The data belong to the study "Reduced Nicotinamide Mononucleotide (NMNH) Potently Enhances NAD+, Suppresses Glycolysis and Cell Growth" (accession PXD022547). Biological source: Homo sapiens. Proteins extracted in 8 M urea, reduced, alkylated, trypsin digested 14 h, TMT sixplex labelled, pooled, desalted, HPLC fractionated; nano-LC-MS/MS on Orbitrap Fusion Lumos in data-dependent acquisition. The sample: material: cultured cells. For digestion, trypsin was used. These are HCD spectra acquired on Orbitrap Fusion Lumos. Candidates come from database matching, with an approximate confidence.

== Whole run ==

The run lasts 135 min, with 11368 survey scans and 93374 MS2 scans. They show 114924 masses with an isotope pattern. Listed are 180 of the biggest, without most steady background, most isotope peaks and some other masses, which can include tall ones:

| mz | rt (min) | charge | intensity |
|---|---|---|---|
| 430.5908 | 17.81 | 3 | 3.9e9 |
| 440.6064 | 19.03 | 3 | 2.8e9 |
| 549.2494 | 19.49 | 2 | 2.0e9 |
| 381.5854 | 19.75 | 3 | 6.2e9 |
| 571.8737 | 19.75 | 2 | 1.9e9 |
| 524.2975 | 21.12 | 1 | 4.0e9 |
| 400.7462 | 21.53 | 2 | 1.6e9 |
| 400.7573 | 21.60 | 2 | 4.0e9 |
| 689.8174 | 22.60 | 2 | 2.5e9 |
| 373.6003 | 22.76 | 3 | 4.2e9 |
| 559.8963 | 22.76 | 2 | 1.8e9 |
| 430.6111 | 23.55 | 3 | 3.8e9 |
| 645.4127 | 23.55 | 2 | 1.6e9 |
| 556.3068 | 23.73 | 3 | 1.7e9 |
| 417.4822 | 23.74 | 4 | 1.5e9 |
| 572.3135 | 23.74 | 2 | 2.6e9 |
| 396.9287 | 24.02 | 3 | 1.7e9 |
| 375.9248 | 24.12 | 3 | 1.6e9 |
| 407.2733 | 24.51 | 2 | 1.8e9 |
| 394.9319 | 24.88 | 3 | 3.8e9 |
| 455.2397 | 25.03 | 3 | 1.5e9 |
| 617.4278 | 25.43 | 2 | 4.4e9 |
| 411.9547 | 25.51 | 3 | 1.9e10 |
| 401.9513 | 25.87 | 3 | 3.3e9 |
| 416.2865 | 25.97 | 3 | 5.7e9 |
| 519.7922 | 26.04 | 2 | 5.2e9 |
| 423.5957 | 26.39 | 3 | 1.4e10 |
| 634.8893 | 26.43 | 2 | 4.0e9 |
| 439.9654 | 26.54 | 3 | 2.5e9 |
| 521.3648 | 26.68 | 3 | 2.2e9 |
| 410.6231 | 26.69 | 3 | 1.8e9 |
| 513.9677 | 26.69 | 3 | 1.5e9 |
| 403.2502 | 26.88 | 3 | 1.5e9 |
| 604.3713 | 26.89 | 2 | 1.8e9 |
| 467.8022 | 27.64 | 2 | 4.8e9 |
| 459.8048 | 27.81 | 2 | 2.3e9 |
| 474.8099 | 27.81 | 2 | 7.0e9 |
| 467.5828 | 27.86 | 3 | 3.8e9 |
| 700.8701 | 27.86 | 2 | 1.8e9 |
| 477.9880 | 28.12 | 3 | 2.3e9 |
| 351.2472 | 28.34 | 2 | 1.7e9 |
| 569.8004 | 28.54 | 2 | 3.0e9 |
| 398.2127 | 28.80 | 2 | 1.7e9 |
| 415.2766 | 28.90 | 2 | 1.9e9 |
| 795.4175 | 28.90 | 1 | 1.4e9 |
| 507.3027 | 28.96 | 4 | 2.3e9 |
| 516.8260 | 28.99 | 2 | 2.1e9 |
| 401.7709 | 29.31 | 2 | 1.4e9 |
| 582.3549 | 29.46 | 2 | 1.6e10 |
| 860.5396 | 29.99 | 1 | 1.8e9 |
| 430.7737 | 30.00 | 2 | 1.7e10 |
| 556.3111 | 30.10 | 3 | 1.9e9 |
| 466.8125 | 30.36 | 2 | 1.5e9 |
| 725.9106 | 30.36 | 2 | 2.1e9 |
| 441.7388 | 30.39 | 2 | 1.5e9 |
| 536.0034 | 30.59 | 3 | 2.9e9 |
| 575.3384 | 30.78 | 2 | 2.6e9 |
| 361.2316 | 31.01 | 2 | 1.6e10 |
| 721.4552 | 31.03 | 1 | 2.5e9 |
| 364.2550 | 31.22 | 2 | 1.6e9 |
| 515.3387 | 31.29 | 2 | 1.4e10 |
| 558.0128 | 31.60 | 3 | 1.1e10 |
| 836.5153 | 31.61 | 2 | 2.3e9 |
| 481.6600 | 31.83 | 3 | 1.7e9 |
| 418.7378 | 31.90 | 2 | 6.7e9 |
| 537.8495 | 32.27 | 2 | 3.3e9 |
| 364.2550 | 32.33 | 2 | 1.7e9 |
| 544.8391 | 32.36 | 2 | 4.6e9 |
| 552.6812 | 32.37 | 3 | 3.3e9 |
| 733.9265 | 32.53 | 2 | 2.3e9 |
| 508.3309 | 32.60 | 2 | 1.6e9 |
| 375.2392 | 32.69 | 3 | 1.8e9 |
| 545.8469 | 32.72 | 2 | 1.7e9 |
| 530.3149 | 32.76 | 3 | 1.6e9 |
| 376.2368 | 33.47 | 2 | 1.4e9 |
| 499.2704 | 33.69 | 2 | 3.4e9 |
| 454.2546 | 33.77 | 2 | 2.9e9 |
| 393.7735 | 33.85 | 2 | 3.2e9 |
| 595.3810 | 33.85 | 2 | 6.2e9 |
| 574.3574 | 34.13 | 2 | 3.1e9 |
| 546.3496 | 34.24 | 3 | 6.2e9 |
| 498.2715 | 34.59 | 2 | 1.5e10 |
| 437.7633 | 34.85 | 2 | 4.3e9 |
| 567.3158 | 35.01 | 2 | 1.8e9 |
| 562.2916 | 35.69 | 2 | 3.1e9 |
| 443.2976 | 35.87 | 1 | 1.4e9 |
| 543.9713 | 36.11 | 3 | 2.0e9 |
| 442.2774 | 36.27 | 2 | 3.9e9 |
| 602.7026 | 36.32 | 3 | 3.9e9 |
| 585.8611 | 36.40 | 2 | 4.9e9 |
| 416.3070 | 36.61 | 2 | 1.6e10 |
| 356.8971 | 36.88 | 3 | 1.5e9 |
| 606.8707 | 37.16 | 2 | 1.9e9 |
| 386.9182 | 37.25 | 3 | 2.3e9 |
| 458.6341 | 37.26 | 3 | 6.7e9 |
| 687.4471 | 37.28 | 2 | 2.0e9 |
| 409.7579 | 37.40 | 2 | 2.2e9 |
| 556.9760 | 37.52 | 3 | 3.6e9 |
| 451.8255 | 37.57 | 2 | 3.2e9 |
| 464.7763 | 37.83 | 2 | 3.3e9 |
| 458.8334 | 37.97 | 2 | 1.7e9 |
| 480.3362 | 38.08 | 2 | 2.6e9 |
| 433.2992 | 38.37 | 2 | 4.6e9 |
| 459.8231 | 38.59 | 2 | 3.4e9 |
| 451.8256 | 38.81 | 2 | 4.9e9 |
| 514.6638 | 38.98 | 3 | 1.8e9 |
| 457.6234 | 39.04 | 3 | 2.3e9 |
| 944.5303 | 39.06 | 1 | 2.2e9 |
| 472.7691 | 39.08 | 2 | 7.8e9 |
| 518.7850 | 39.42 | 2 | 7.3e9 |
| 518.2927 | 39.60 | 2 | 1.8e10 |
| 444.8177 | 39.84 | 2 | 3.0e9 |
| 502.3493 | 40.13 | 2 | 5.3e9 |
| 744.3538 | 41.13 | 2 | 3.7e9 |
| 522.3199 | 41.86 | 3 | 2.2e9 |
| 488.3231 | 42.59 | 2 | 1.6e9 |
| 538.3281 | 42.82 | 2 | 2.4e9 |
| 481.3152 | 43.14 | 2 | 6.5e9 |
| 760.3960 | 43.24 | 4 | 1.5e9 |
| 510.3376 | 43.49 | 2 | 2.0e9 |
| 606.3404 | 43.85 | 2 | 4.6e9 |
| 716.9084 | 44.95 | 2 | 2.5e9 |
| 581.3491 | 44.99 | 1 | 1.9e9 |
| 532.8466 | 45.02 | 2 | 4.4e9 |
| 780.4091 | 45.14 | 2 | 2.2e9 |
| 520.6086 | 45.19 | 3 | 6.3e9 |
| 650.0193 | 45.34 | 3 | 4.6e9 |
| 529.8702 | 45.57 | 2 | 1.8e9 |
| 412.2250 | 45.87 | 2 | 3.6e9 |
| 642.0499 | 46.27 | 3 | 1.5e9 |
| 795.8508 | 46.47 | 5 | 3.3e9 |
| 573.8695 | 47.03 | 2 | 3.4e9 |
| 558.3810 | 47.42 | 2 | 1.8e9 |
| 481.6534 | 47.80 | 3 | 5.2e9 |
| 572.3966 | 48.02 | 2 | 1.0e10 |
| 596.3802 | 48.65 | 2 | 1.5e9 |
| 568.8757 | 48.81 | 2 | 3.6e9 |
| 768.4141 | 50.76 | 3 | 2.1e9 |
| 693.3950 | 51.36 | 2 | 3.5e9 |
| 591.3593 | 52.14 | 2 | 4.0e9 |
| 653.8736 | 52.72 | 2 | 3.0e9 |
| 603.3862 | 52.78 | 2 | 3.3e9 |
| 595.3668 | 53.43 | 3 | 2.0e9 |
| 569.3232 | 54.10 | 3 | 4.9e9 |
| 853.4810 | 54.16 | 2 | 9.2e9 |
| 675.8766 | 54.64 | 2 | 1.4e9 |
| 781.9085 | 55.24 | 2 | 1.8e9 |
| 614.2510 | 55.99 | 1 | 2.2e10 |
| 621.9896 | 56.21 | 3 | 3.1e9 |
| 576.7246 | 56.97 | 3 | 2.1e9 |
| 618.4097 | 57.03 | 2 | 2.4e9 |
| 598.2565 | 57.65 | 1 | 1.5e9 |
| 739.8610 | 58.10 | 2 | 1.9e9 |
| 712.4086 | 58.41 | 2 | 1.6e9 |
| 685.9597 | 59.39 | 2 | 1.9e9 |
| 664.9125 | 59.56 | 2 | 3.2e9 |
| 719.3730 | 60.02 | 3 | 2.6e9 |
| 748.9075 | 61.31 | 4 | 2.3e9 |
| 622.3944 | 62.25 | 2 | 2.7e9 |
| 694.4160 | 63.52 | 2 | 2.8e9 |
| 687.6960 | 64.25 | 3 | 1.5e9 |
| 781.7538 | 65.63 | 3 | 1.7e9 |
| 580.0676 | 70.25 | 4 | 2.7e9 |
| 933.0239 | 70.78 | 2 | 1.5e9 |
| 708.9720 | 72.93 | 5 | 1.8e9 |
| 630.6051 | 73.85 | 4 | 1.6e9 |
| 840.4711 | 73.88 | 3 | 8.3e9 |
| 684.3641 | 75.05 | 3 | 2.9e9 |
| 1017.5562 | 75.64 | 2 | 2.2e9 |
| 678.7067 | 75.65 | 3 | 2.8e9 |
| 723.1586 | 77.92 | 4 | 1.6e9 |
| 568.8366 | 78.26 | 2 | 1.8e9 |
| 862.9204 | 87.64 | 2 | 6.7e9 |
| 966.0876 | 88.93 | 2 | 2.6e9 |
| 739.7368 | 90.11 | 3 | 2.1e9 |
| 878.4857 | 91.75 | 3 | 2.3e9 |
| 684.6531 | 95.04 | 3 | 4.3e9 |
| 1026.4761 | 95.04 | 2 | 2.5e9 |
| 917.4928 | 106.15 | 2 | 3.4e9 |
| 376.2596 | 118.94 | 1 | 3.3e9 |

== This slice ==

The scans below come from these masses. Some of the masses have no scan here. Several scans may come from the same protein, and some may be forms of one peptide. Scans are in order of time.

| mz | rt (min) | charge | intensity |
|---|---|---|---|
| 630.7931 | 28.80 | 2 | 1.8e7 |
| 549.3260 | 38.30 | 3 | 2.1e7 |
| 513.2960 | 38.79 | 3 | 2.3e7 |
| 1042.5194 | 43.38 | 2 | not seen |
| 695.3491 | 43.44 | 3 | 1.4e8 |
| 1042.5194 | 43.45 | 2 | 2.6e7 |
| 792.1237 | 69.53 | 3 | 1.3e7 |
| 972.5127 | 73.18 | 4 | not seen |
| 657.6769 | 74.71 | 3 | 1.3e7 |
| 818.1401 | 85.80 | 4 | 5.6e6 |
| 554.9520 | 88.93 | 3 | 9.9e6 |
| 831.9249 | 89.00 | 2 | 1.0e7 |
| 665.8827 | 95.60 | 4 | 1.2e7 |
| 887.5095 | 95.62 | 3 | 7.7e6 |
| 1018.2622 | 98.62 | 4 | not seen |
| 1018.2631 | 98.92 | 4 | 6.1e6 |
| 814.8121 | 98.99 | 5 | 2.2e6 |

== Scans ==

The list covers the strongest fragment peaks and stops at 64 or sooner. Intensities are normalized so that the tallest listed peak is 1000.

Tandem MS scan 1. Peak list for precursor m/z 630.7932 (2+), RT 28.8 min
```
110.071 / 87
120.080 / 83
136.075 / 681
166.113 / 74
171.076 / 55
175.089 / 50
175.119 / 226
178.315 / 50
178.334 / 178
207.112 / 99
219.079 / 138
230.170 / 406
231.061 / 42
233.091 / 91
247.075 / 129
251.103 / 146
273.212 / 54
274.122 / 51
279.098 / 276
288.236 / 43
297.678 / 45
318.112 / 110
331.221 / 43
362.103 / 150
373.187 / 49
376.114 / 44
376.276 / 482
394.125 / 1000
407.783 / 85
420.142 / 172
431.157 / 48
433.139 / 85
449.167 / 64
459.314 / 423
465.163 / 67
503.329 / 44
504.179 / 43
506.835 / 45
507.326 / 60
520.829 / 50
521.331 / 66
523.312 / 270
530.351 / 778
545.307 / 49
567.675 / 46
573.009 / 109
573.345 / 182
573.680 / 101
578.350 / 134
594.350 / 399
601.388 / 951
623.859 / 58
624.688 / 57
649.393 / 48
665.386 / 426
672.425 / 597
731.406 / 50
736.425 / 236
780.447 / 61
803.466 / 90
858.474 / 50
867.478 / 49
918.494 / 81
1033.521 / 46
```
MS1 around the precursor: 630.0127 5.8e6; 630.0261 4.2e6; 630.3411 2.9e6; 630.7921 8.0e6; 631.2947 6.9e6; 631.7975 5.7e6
Peaks accounted for: none
Leading candidate: none found

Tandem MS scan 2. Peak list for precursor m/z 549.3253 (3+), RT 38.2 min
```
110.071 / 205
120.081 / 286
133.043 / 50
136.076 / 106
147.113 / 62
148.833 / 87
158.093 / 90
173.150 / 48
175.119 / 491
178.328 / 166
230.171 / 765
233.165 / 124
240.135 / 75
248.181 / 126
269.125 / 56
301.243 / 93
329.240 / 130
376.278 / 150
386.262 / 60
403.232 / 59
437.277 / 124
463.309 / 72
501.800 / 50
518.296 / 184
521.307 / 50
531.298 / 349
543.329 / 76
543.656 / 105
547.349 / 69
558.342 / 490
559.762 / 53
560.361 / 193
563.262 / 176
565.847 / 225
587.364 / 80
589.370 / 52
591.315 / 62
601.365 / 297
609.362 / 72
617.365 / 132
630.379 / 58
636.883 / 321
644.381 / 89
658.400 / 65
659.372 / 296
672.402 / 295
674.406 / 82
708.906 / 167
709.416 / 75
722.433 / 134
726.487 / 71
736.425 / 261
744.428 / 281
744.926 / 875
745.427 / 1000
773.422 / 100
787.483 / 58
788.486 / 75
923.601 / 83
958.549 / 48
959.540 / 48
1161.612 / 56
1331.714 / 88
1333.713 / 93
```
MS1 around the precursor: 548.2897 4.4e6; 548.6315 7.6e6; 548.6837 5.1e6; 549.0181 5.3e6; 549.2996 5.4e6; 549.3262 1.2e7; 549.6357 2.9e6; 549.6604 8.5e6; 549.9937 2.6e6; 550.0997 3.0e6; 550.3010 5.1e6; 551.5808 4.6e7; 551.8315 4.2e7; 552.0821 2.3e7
Peaks accounted for:
158.093	y1-17
175.119	y1
230.171	cleaved tag
301.243	a1
329.240	b1
437.277	y6^2+
501.800	y7^2+
531.298	b3
543.329	precursor-18^3+
543.656	precursor-17^3+
558.342	y8^2+
565.847	b6^2+
601.365	b7^2+
636.883	b8^2+
644.381	b4
659.372	y10^2+
672.402	b9^2+
736.425	b10^2+
745.427	a5
773.422	b5
Leading candidate: (tmt)-VSDLEK(tmt)AAAQR (prob. 99%)

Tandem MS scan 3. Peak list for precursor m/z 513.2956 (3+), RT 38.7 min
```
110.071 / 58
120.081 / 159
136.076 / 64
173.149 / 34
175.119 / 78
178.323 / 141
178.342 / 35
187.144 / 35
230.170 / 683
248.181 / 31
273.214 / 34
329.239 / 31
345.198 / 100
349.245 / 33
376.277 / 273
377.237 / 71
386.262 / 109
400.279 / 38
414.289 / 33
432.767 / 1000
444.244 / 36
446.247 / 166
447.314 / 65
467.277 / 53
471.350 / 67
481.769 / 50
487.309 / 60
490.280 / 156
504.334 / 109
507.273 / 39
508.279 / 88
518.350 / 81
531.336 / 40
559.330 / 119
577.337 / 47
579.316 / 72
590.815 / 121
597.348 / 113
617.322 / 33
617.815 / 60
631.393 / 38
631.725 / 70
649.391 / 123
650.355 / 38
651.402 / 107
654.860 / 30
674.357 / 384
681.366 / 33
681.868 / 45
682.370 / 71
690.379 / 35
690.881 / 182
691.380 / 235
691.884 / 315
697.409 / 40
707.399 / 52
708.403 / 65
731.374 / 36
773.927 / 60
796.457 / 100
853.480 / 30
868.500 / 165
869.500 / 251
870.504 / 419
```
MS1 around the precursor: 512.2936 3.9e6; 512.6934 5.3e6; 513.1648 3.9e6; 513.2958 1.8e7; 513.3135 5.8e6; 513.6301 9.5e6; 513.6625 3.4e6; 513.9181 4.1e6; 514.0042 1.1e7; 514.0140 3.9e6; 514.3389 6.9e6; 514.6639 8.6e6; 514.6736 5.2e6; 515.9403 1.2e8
Peaks accounted for:
120.081	imm. F
230.170	cleaved tag
345.198	b1
376.277	y1
432.767	y5^2+
444.244	b6^2+
446.247	b2
481.769	y6-17^2+
487.309	y2-17
490.280	y6^2+
504.334	y2
531.336	a3
559.330	b3
597.348	y8^2+
651.402	y3
674.357	b4
731.374	b5
Leading candidate: (tmt)-DTIN(deam)GRFQK(tmt) (prob. 99%)

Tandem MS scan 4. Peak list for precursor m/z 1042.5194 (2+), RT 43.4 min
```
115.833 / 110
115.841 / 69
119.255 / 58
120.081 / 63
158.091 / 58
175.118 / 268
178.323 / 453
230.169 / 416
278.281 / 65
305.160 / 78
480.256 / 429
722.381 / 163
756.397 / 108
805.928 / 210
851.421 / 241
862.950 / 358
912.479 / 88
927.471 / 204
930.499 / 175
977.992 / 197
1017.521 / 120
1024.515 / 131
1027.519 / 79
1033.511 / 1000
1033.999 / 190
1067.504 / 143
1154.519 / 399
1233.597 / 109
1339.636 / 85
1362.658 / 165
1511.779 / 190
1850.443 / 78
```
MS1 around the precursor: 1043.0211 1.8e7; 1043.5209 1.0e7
Peaks accounted for:
120.081	imm. F
158.091	y1-17
175.118	y1
230.169	cleaved tag
305.160	y2-17
480.256	y4
722.381	y6
756.397	y11^2+
805.928	y12^2+
851.421	y7
862.950	y13^2+
912.479	b6-18
927.471	y14^2+
930.499	b6
977.992	y15^2+
1017.521	b7
1033.511	precursor-18^2+
1033.999	precursor-17^2+
1067.504	y9
1154.519	y10
1233.597	b9
1362.658	b10
1511.779	y11
Leading candidate: ETENVK(tmt)SSEEIESAFR (prob. 99%)

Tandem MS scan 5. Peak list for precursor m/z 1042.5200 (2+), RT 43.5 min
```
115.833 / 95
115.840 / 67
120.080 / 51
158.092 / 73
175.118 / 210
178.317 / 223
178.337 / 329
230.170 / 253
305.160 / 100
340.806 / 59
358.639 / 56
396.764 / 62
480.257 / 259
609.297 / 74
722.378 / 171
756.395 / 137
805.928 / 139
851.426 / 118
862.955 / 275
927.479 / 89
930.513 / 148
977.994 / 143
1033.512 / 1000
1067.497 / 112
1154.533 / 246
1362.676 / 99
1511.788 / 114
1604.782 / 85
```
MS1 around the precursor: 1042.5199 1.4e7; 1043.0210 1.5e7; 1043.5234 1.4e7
Same precursor as scan 4 and at about the same time. The peaks in common include scan 4's y9, y10, y11, y11^2+, y12^2+, y13^2+, y14^2+ and y15^2+.
Peaks accounted for:
120.080	imm. F
158.092	y1-17
175.118	y1
230.170	cleaved tag
305.160	y2-17
480.257	y4
609.297	y5
722.378	y6
756.395	y11^2+
805.928	y12^2+
851.426	y7
862.955	y13^2+
927.479	y14^2+
930.513	b6
977.994	y15^2+
1033.512	precursor-18^2+
1067.497	y9
1154.533	y10
1362.676	b10
1511.788	y11
1604.782	b12
Leading candidate: ETENVK(tmt)SSEEIESAFR (prob. 99%)

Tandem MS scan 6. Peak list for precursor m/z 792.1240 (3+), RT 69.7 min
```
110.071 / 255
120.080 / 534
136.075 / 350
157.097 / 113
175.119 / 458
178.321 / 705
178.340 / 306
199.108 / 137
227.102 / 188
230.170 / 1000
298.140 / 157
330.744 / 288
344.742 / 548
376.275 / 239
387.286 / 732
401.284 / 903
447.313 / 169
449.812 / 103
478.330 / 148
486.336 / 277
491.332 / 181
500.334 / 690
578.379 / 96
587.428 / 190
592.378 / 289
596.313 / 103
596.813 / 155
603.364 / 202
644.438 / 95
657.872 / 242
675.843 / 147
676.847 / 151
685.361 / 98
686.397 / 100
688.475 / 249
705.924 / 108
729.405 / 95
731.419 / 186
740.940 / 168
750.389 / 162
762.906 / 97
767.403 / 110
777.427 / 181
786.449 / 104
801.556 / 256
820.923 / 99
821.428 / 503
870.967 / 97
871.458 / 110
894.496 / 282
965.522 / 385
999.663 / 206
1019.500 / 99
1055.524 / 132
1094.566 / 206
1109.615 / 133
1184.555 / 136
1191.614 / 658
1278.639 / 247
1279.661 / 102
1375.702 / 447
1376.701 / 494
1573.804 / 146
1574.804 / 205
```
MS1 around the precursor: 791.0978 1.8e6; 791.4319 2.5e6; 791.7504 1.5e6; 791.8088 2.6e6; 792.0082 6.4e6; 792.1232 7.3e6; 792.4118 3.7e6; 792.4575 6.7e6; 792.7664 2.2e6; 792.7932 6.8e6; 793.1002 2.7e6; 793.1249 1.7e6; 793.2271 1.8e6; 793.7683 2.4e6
Peaks accounted for:
136.075	imm. Y
175.119	y1
199.108	int(PT)
227.102	int(PE)
230.170	cleaved tag
298.140	int(PEA)
344.742	b2^2+
401.284	y3
449.812	b4^2+
491.332	b5-18^2+
500.334	b5^2+
587.428	b1
592.378	b7^2+
596.313	y10^2+
603.364	y5
688.475	b2
731.419	y6
740.940	b10^2+
786.449	precursor-17^3+
801.556	b3
894.496	y7
965.522	y8
999.663	b5
1094.566	y9
1191.614	y10
1278.639	y11
1375.702	y12
1376.701	y12 iso1
1573.804	y14
1574.804	y14 iso1
Leading candidate: (tmt)-K(tmt)TLPTPSPEAYQAMLLR (prob. 99%)

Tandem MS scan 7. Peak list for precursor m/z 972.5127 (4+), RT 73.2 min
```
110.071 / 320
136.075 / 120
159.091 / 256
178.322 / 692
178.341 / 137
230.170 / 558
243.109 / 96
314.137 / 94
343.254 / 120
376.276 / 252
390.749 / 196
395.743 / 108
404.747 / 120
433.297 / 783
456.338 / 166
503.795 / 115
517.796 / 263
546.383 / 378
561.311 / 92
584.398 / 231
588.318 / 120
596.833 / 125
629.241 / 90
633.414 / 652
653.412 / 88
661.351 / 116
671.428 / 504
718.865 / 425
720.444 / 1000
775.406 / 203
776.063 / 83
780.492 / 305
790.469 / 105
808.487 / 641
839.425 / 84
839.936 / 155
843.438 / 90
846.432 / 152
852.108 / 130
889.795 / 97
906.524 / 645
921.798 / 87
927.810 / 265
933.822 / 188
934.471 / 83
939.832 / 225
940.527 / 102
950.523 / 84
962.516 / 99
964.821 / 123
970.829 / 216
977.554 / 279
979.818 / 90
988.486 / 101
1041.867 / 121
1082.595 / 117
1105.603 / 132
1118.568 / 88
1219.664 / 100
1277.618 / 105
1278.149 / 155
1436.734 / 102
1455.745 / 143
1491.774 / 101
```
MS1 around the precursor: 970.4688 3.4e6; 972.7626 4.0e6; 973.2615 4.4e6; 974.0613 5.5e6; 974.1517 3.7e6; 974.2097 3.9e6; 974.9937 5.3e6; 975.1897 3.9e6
Peaks accounted for:
110.071	imm. H
159.091	imm. W
230.170	cleaved tag
243.109	int(NQ)
314.137	int(PES)
343.254	b1
376.276	y1
395.743	b5-18^2+
404.747	b5^2+
433.297	y2
456.338	b2
517.796	b7^2+
546.383	y3
561.311	b8^2+
584.398	b3
588.318	b9-17^2+
596.833	b9^2+
629.241	int(PESAED)
633.414	y4
653.412	b4-18
661.351	b10^2+
671.428	b4
718.865	b11^2+
720.444	y5
775.406	b12^2+
780.492	a5
790.469	b5-18
808.487	b5
852.108	b18^3+
889.795	b19^3+
906.524	y6
927.810	b20^3+
977.554	y7
1082.595	b15^2+
1219.664	y9
Leading candidate: (tmt)-LIQSHPESAEDLQEK(tmt)C(cam)TELNQAWSSLGK(tmt) with an M+1 precursor (prob. 98%)

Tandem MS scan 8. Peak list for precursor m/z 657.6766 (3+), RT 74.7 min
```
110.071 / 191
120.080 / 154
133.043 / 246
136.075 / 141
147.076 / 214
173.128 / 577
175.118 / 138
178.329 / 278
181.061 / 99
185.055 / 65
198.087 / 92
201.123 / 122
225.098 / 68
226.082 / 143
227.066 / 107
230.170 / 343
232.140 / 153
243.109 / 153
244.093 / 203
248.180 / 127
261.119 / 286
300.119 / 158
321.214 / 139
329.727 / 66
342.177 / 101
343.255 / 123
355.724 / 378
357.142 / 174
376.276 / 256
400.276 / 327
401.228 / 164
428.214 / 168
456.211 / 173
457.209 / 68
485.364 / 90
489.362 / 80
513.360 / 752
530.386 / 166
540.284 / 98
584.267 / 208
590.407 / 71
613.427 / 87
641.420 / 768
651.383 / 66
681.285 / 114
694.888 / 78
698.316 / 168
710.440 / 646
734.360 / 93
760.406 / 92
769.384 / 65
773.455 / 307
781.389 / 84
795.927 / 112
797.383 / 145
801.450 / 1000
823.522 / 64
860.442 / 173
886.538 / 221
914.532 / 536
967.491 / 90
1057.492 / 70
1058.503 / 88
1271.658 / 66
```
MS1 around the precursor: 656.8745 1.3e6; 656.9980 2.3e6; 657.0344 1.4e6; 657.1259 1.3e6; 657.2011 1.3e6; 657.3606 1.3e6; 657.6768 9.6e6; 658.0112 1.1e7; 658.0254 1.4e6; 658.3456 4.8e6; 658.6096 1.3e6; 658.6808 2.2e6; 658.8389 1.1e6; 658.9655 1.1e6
Peaks accounted for:
133.043	imm. C(cam)
147.076	y1
230.170	cleaved tag
243.109	y2-18
244.093	y2-17
261.119	y2
300.119	int(PSD)
342.177	y3-18
343.255	b1
357.142	int(PSDG)
400.276	b2
456.211	int(PSDGV)
457.209	y4-17
485.364	a3
513.360	b3
584.267	int(PSDGVQ)
613.427	a4
641.420	b4
773.455	a5
801.450	b5
886.538	a6
914.532	b6
1057.492	y10
1058.503	y10 iso1
Leading candidate: (tmt)-LGLQC(cam)LPSDGVQNVNQ (prob. 99%)

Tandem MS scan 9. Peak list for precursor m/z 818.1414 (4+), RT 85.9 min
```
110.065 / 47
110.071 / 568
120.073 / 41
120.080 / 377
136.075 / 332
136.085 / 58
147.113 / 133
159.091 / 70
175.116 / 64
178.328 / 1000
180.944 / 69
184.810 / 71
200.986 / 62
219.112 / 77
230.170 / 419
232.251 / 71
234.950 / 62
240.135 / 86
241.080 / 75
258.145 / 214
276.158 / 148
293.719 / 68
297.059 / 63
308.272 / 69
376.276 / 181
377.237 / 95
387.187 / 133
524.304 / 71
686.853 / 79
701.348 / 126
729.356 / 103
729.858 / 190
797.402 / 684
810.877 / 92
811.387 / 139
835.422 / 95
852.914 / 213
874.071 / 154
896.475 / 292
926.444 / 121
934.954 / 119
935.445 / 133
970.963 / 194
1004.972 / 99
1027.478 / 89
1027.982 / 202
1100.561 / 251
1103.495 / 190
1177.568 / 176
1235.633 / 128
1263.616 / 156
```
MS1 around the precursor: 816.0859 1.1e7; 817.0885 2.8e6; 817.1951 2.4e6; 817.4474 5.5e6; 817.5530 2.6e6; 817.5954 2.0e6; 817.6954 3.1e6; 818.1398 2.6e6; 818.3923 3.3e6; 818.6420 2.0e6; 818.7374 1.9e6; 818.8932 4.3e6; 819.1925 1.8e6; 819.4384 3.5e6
Peaks accounted for: none
Leading candidate: unknown

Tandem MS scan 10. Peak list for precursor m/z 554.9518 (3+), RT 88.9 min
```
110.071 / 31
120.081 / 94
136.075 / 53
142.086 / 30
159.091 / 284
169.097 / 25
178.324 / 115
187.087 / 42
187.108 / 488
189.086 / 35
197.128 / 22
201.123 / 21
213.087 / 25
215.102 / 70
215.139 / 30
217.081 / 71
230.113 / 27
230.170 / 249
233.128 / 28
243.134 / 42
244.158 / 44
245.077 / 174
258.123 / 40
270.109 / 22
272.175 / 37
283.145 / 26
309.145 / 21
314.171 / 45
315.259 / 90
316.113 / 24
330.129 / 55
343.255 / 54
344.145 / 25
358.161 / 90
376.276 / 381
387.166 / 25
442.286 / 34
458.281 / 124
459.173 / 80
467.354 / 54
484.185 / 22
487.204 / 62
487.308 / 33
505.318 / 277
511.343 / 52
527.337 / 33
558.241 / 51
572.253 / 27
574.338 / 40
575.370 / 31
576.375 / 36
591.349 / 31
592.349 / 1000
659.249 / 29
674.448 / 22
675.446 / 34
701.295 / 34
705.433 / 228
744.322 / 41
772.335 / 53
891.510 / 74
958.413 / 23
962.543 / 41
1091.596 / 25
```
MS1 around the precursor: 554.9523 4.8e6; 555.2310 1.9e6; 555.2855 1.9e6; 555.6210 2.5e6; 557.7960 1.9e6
Peaks accounted for:
159.091	imm. W
187.108	a2
189.086	int(SE-28)
201.123	int(IS)
215.102	b2
215.139	int(EI-28)
217.081	int(SE)
230.170	cleaved tag
243.134	int(EI)
244.158	y2-18^2+
245.077	int(DE)
258.123	int(AW)
314.171	int(IEA)
330.129	b3
344.145	int(VDE)
358.161	int(DEI)
376.276	y1
387.166	int(EAW)
459.173	b4
487.204	int(DEIE)
487.308	y2-18
505.318	y2
572.253	b5
574.338	y3-18
592.349	y3
701.295	b6
705.433	y4
772.335	b7
891.510	y5
958.413	b8
962.543	y6
1091.596	y7
Leading candidate: DVDEIEAWISEK(tmt) (prob. 99%)

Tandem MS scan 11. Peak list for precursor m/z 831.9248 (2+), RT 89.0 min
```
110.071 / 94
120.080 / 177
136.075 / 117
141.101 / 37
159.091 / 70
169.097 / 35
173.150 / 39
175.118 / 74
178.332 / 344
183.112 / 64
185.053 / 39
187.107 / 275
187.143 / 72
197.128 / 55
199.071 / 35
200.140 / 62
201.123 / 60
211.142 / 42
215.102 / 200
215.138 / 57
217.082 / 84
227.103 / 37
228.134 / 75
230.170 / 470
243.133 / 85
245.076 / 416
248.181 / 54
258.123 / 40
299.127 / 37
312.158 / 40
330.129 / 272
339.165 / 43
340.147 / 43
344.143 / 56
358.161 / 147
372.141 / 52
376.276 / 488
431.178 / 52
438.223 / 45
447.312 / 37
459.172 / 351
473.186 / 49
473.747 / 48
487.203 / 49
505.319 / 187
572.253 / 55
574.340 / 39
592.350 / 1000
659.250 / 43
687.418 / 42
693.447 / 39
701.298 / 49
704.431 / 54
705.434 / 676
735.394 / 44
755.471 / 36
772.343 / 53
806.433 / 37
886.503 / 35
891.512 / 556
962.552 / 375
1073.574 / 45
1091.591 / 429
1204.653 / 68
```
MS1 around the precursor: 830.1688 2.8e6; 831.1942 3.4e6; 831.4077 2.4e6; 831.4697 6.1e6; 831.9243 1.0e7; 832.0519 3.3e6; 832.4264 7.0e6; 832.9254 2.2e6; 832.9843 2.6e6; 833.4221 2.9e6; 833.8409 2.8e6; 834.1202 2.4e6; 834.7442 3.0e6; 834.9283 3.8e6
Same neutral mass as scan 10, at another charge and at about the same time. Shared peaks include that scan's b7, y1, y2, y3, y4, y5, y6 and y7.
Peaks accounted for:
159.091	imm. W
183.112	int(IS-18)
187.107	a2
199.071	int(SE-18)
201.123	int(IS)
215.102	b2
215.138	int(EI-28)
217.082	int(SE)
230.170	cleaved tag
243.133	int(EI)
245.076	int(DE)
258.123	int(AW)
330.129	b3
344.143	int(VDE)
358.161	int(DEI)
376.276	y1
431.178	a4
459.172	b4
487.203	int(DEIE)
505.319	y2
572.253	b5
574.340	y3-18
592.350	y3
687.418	y4-18
701.298	b6
705.434	y4
772.343	b7
891.512	y5
962.552	y6
1073.574	y7-18
1091.591	y7
Leading candidate: DVDEIEAWISEK(tmt) (prob. 99%)

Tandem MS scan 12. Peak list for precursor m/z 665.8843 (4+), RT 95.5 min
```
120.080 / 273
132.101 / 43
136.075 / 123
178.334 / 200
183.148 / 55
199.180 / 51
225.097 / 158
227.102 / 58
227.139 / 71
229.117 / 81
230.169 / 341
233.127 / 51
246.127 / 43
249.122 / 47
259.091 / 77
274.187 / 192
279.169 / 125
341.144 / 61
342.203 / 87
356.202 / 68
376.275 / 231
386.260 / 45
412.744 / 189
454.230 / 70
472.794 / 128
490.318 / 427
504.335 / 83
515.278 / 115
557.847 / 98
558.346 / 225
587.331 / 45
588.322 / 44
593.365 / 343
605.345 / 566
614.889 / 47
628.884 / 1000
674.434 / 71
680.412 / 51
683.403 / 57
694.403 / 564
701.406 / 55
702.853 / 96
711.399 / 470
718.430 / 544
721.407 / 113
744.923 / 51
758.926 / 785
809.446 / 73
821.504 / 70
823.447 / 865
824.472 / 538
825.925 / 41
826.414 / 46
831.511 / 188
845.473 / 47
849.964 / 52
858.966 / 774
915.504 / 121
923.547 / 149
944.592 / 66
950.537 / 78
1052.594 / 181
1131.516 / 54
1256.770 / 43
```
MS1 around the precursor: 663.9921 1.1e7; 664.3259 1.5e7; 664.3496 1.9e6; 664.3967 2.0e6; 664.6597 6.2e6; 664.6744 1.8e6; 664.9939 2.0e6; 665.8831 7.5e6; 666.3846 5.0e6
Peaks accounted for:
229.117	int(DL)
230.169	cleaved tag
259.091	int(EE)
342.203	int(ILD)
376.275	y1
472.794	b4^2+
490.318	y2
557.847	b6^2+
587.331	y3-18
588.322	y3-17
593.365	b7^2+
605.345	y3
628.884	b8^2+
694.403	b9^2+
701.406	y4-17
718.430	y4
758.926	b10^2+
823.447	b11^2+
831.511	y5
849.964	b12-18^2+
858.966	b12^2+
915.504	b13^2+
1256.770	b8
Leading candidate: (tmt)-K(tmt)IEDLGAAMEEALILDNK(tmt) (prob. 99%)

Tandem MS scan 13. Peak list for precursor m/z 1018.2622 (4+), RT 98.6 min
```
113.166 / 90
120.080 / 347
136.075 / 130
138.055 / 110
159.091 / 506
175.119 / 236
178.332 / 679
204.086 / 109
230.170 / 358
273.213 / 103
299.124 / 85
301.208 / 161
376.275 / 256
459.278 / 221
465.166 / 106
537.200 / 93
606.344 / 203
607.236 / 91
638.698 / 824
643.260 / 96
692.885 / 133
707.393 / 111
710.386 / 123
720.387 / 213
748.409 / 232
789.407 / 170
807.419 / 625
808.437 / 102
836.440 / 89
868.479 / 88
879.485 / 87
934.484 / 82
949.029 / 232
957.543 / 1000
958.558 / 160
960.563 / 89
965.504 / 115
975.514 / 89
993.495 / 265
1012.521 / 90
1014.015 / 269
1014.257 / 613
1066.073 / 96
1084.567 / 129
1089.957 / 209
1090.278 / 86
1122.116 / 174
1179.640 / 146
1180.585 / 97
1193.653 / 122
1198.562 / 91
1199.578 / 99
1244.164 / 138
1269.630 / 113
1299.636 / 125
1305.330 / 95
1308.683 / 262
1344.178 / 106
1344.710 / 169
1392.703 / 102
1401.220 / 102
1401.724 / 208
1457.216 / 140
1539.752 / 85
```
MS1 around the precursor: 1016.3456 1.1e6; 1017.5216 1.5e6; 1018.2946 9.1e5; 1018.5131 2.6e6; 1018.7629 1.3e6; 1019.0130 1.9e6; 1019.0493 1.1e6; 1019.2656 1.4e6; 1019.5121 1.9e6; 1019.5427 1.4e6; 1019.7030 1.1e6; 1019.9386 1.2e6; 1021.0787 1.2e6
Peaks accounted for:
120.080	imm. F
159.091	imm. W
175.119	y1
230.170	cleaved tag
273.213	a1
301.208	b1
459.278	b3
606.344	b4
638.698	y14^3+
720.387	b5
748.409	y17^3+
789.407	b6-18
807.419	b6
934.484	y22^3+
949.029	y14-17^2+
957.543	y14^2+
965.504	a7
993.495	b7
1014.015	precursor-17^4+
1014.257	precursor-17^4+ iso1
1122.116	y17^2+
1179.640	y18^2+
1244.164	y19^2+
1269.630	b9
1308.683	y20^2+
1344.178	y21^2+
1392.703	y22-17^2+
1401.220	y22^2+
1401.724	y22^2+ iso1
1457.216	y23-17^2+
Leading candidate: (tmt)-ASAFNSWFENAEEDLTDPVRC(cam)NSLEEIK(tmt)ALR (prob. 90%)

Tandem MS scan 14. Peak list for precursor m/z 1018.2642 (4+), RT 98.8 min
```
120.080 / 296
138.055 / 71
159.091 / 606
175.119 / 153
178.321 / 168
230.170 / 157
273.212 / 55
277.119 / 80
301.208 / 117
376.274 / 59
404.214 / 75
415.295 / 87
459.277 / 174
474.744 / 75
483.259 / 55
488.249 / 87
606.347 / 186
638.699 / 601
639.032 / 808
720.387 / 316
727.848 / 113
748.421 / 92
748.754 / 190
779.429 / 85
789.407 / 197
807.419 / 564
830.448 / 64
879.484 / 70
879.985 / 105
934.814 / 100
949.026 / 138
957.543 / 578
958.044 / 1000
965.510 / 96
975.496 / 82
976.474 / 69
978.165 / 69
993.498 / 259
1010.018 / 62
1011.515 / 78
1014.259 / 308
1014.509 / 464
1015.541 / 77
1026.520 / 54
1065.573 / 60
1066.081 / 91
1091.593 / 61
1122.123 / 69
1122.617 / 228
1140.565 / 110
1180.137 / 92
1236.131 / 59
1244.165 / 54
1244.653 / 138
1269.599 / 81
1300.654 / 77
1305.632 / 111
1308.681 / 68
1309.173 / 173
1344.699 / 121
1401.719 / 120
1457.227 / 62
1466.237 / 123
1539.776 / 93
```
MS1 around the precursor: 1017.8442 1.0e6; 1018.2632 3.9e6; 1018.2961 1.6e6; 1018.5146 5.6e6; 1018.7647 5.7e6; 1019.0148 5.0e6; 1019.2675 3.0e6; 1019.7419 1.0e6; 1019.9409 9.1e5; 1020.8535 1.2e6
Same precursor as scan 13 and at about the same time. The peaks in common include that scan's b7, y1, y14^2+, y14^3+, y17^2+, y17^3+, y19^2+ and y20^2+.
Peaks accounted for:
120.080	imm. F
159.091	imm. W
175.119	y1
230.170	cleaved tag
273.212	a1
277.119	int(FE)
301.208	b1
415.295	y5^2+
459.277	b3
606.347	b4
638.699	y14^3+
639.032	y14^3+ iso1
720.387	b5
748.421	y17^3+
748.754	y17^3+ iso1
779.429	a6
789.407	b6-18
807.419	b6
949.026	y14-17^2+
957.543	y14^2+
958.044	y14^2+ iso1
965.510	a7
975.496	b7-18
976.474	b7-17
993.498	b7
1026.520	y24^3+
1065.573	y16^2+
1066.081	y16^2+ iso1
1122.123	y17^2+
1140.565	b8
1244.165	y19^2+
1269.599	b9
1308.681	y20^2+
1309.173	y20^2+ iso1
1457.227	y23-17^2+
Leading candidate: (tmt)-ASAFNSWFENAEEDLTDPVRC(cam)NSLEEIK(tmt)ALR (prob. 99%)

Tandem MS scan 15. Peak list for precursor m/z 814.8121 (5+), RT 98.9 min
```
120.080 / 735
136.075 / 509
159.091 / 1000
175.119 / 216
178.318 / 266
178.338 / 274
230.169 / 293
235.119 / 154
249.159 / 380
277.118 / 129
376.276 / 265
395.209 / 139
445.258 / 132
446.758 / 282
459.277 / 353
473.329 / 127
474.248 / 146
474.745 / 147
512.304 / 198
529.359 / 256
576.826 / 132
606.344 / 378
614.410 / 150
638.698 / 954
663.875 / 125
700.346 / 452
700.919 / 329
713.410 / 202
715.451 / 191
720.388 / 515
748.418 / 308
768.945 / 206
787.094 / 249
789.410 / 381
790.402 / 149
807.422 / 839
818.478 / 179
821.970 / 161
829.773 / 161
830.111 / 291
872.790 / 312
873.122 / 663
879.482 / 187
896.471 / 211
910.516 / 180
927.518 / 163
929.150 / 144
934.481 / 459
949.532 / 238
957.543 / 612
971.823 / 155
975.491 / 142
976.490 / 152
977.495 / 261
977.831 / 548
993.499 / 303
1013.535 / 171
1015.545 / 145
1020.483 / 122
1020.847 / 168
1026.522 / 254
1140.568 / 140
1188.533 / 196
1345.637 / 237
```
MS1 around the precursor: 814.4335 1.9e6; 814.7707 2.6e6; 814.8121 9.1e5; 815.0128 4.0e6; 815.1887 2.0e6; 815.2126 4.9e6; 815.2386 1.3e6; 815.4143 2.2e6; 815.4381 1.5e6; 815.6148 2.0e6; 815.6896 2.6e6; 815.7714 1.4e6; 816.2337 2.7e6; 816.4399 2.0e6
The same neutral mass as scan 14, in a different charge state and at about the same time. The peaks in common include that scan's b6, b7, b8, y1, y14^2+, y14^3+, y17^3+ and y24^3+.
Peaks accounted for:
120.080	imm. F
159.091	imm. W
175.119	y1
230.169	cleaved tag
277.118	int(FE)
459.277	b3
606.344	b4
638.698	y14^3+
720.388	b5
748.418	y17^3+
789.410	b6-18
807.422	b6
829.773	y19^3+
830.111	y19^3+ iso1
872.790	y20^3+
873.122	y20^3+ iso1
896.471	y21^3+
934.481	y22^3+
957.543	y14^2+
975.491	b7-18
976.490	b7-18 iso1
977.495	y23^3+
977.831	y23^3+ iso1
993.499	b7
1026.522	y24^3+
1140.568	b8
Leading candidate: (tmt)-ASAFNSWFENAEEDLTDPVRC(cam)NSLEEIK(tmt)ALR (prob. 90%)

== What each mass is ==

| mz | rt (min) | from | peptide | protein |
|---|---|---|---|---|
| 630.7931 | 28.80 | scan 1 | not assigned | - |
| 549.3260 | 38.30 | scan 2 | (tmt)-VSDLEK(tmt)AAAQR | SPTAN1 |
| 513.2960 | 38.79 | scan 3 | (tmt)-DTIN(deam)GRFQK(tmt) | SPTAN1 |
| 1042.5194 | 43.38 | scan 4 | ETENVK(tmt)SSEEIESAFR | SPTAN1 |
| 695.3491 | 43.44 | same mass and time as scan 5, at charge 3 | ETENVK(tmt)SSEEIESAFR | SPTAN1 |
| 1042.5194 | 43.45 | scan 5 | ETENVK(tmt)SSEEIESAFR | SPTAN1 |
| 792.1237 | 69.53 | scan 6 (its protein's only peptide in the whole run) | (tmt)-K(tmt)TLPTPSPEAYQAMLLR | GSTT2B (or a close relative) (rests on one peptide) |
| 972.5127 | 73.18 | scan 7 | (tmt)-LIQSHPESAEDLQEK(tmt)C(cam)TELNQAWSSLGK(tmt) with an M+1 precursor | SPTAN1 |
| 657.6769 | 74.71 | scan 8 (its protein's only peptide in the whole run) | (tmt)-LGLQC(cam)LPSDGVQNVNQ | SLC19A1 (rests on one peptide) |
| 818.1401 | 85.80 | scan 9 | not assigned | - |
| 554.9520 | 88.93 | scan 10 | DVDEIEAWISEK(tmt) | SPTAN1 |
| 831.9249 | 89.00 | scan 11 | DVDEIEAWISEK(tmt) | SPTAN1 |
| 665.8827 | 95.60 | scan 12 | (tmt)-K(tmt)IEDLGAAMEEALILDNK(tmt) | SPTAN1 |
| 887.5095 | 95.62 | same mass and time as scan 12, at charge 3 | (tmt)-K(tmt)IEDLGAAMEEALILDNK(tmt) | SPTAN1 |
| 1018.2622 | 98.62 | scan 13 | (tmt)-ASAFNSWFENAEEDLTDPVRC(cam)NSLEEIK(tmt)ALR | SPTAN1 |
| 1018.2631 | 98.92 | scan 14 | (tmt)-ASAFNSWFENAEEDLTDPVRC(cam)NSLEEIK(tmt)ALR | SPTAN1 |
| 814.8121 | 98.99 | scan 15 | (tmt)-ASAFNSWFENAEEDLTDPVRC(cam)NSLEEIK(tmt)ALR | SPTAN1 |

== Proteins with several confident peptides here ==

- Scans 2, 3, 4, 5, 7, 10, 11, 12, 13, 14 and 15: 7 peptides of Spectrin alpha chain, non-erythrocytic 1 (SPTAN1, Q13813). These scans cover residues 1299-1326, 1559-1570, 1740-1748, 1958-1968, 2100-2130, 2264-2281 and 2399-2414 of its 2472 residues.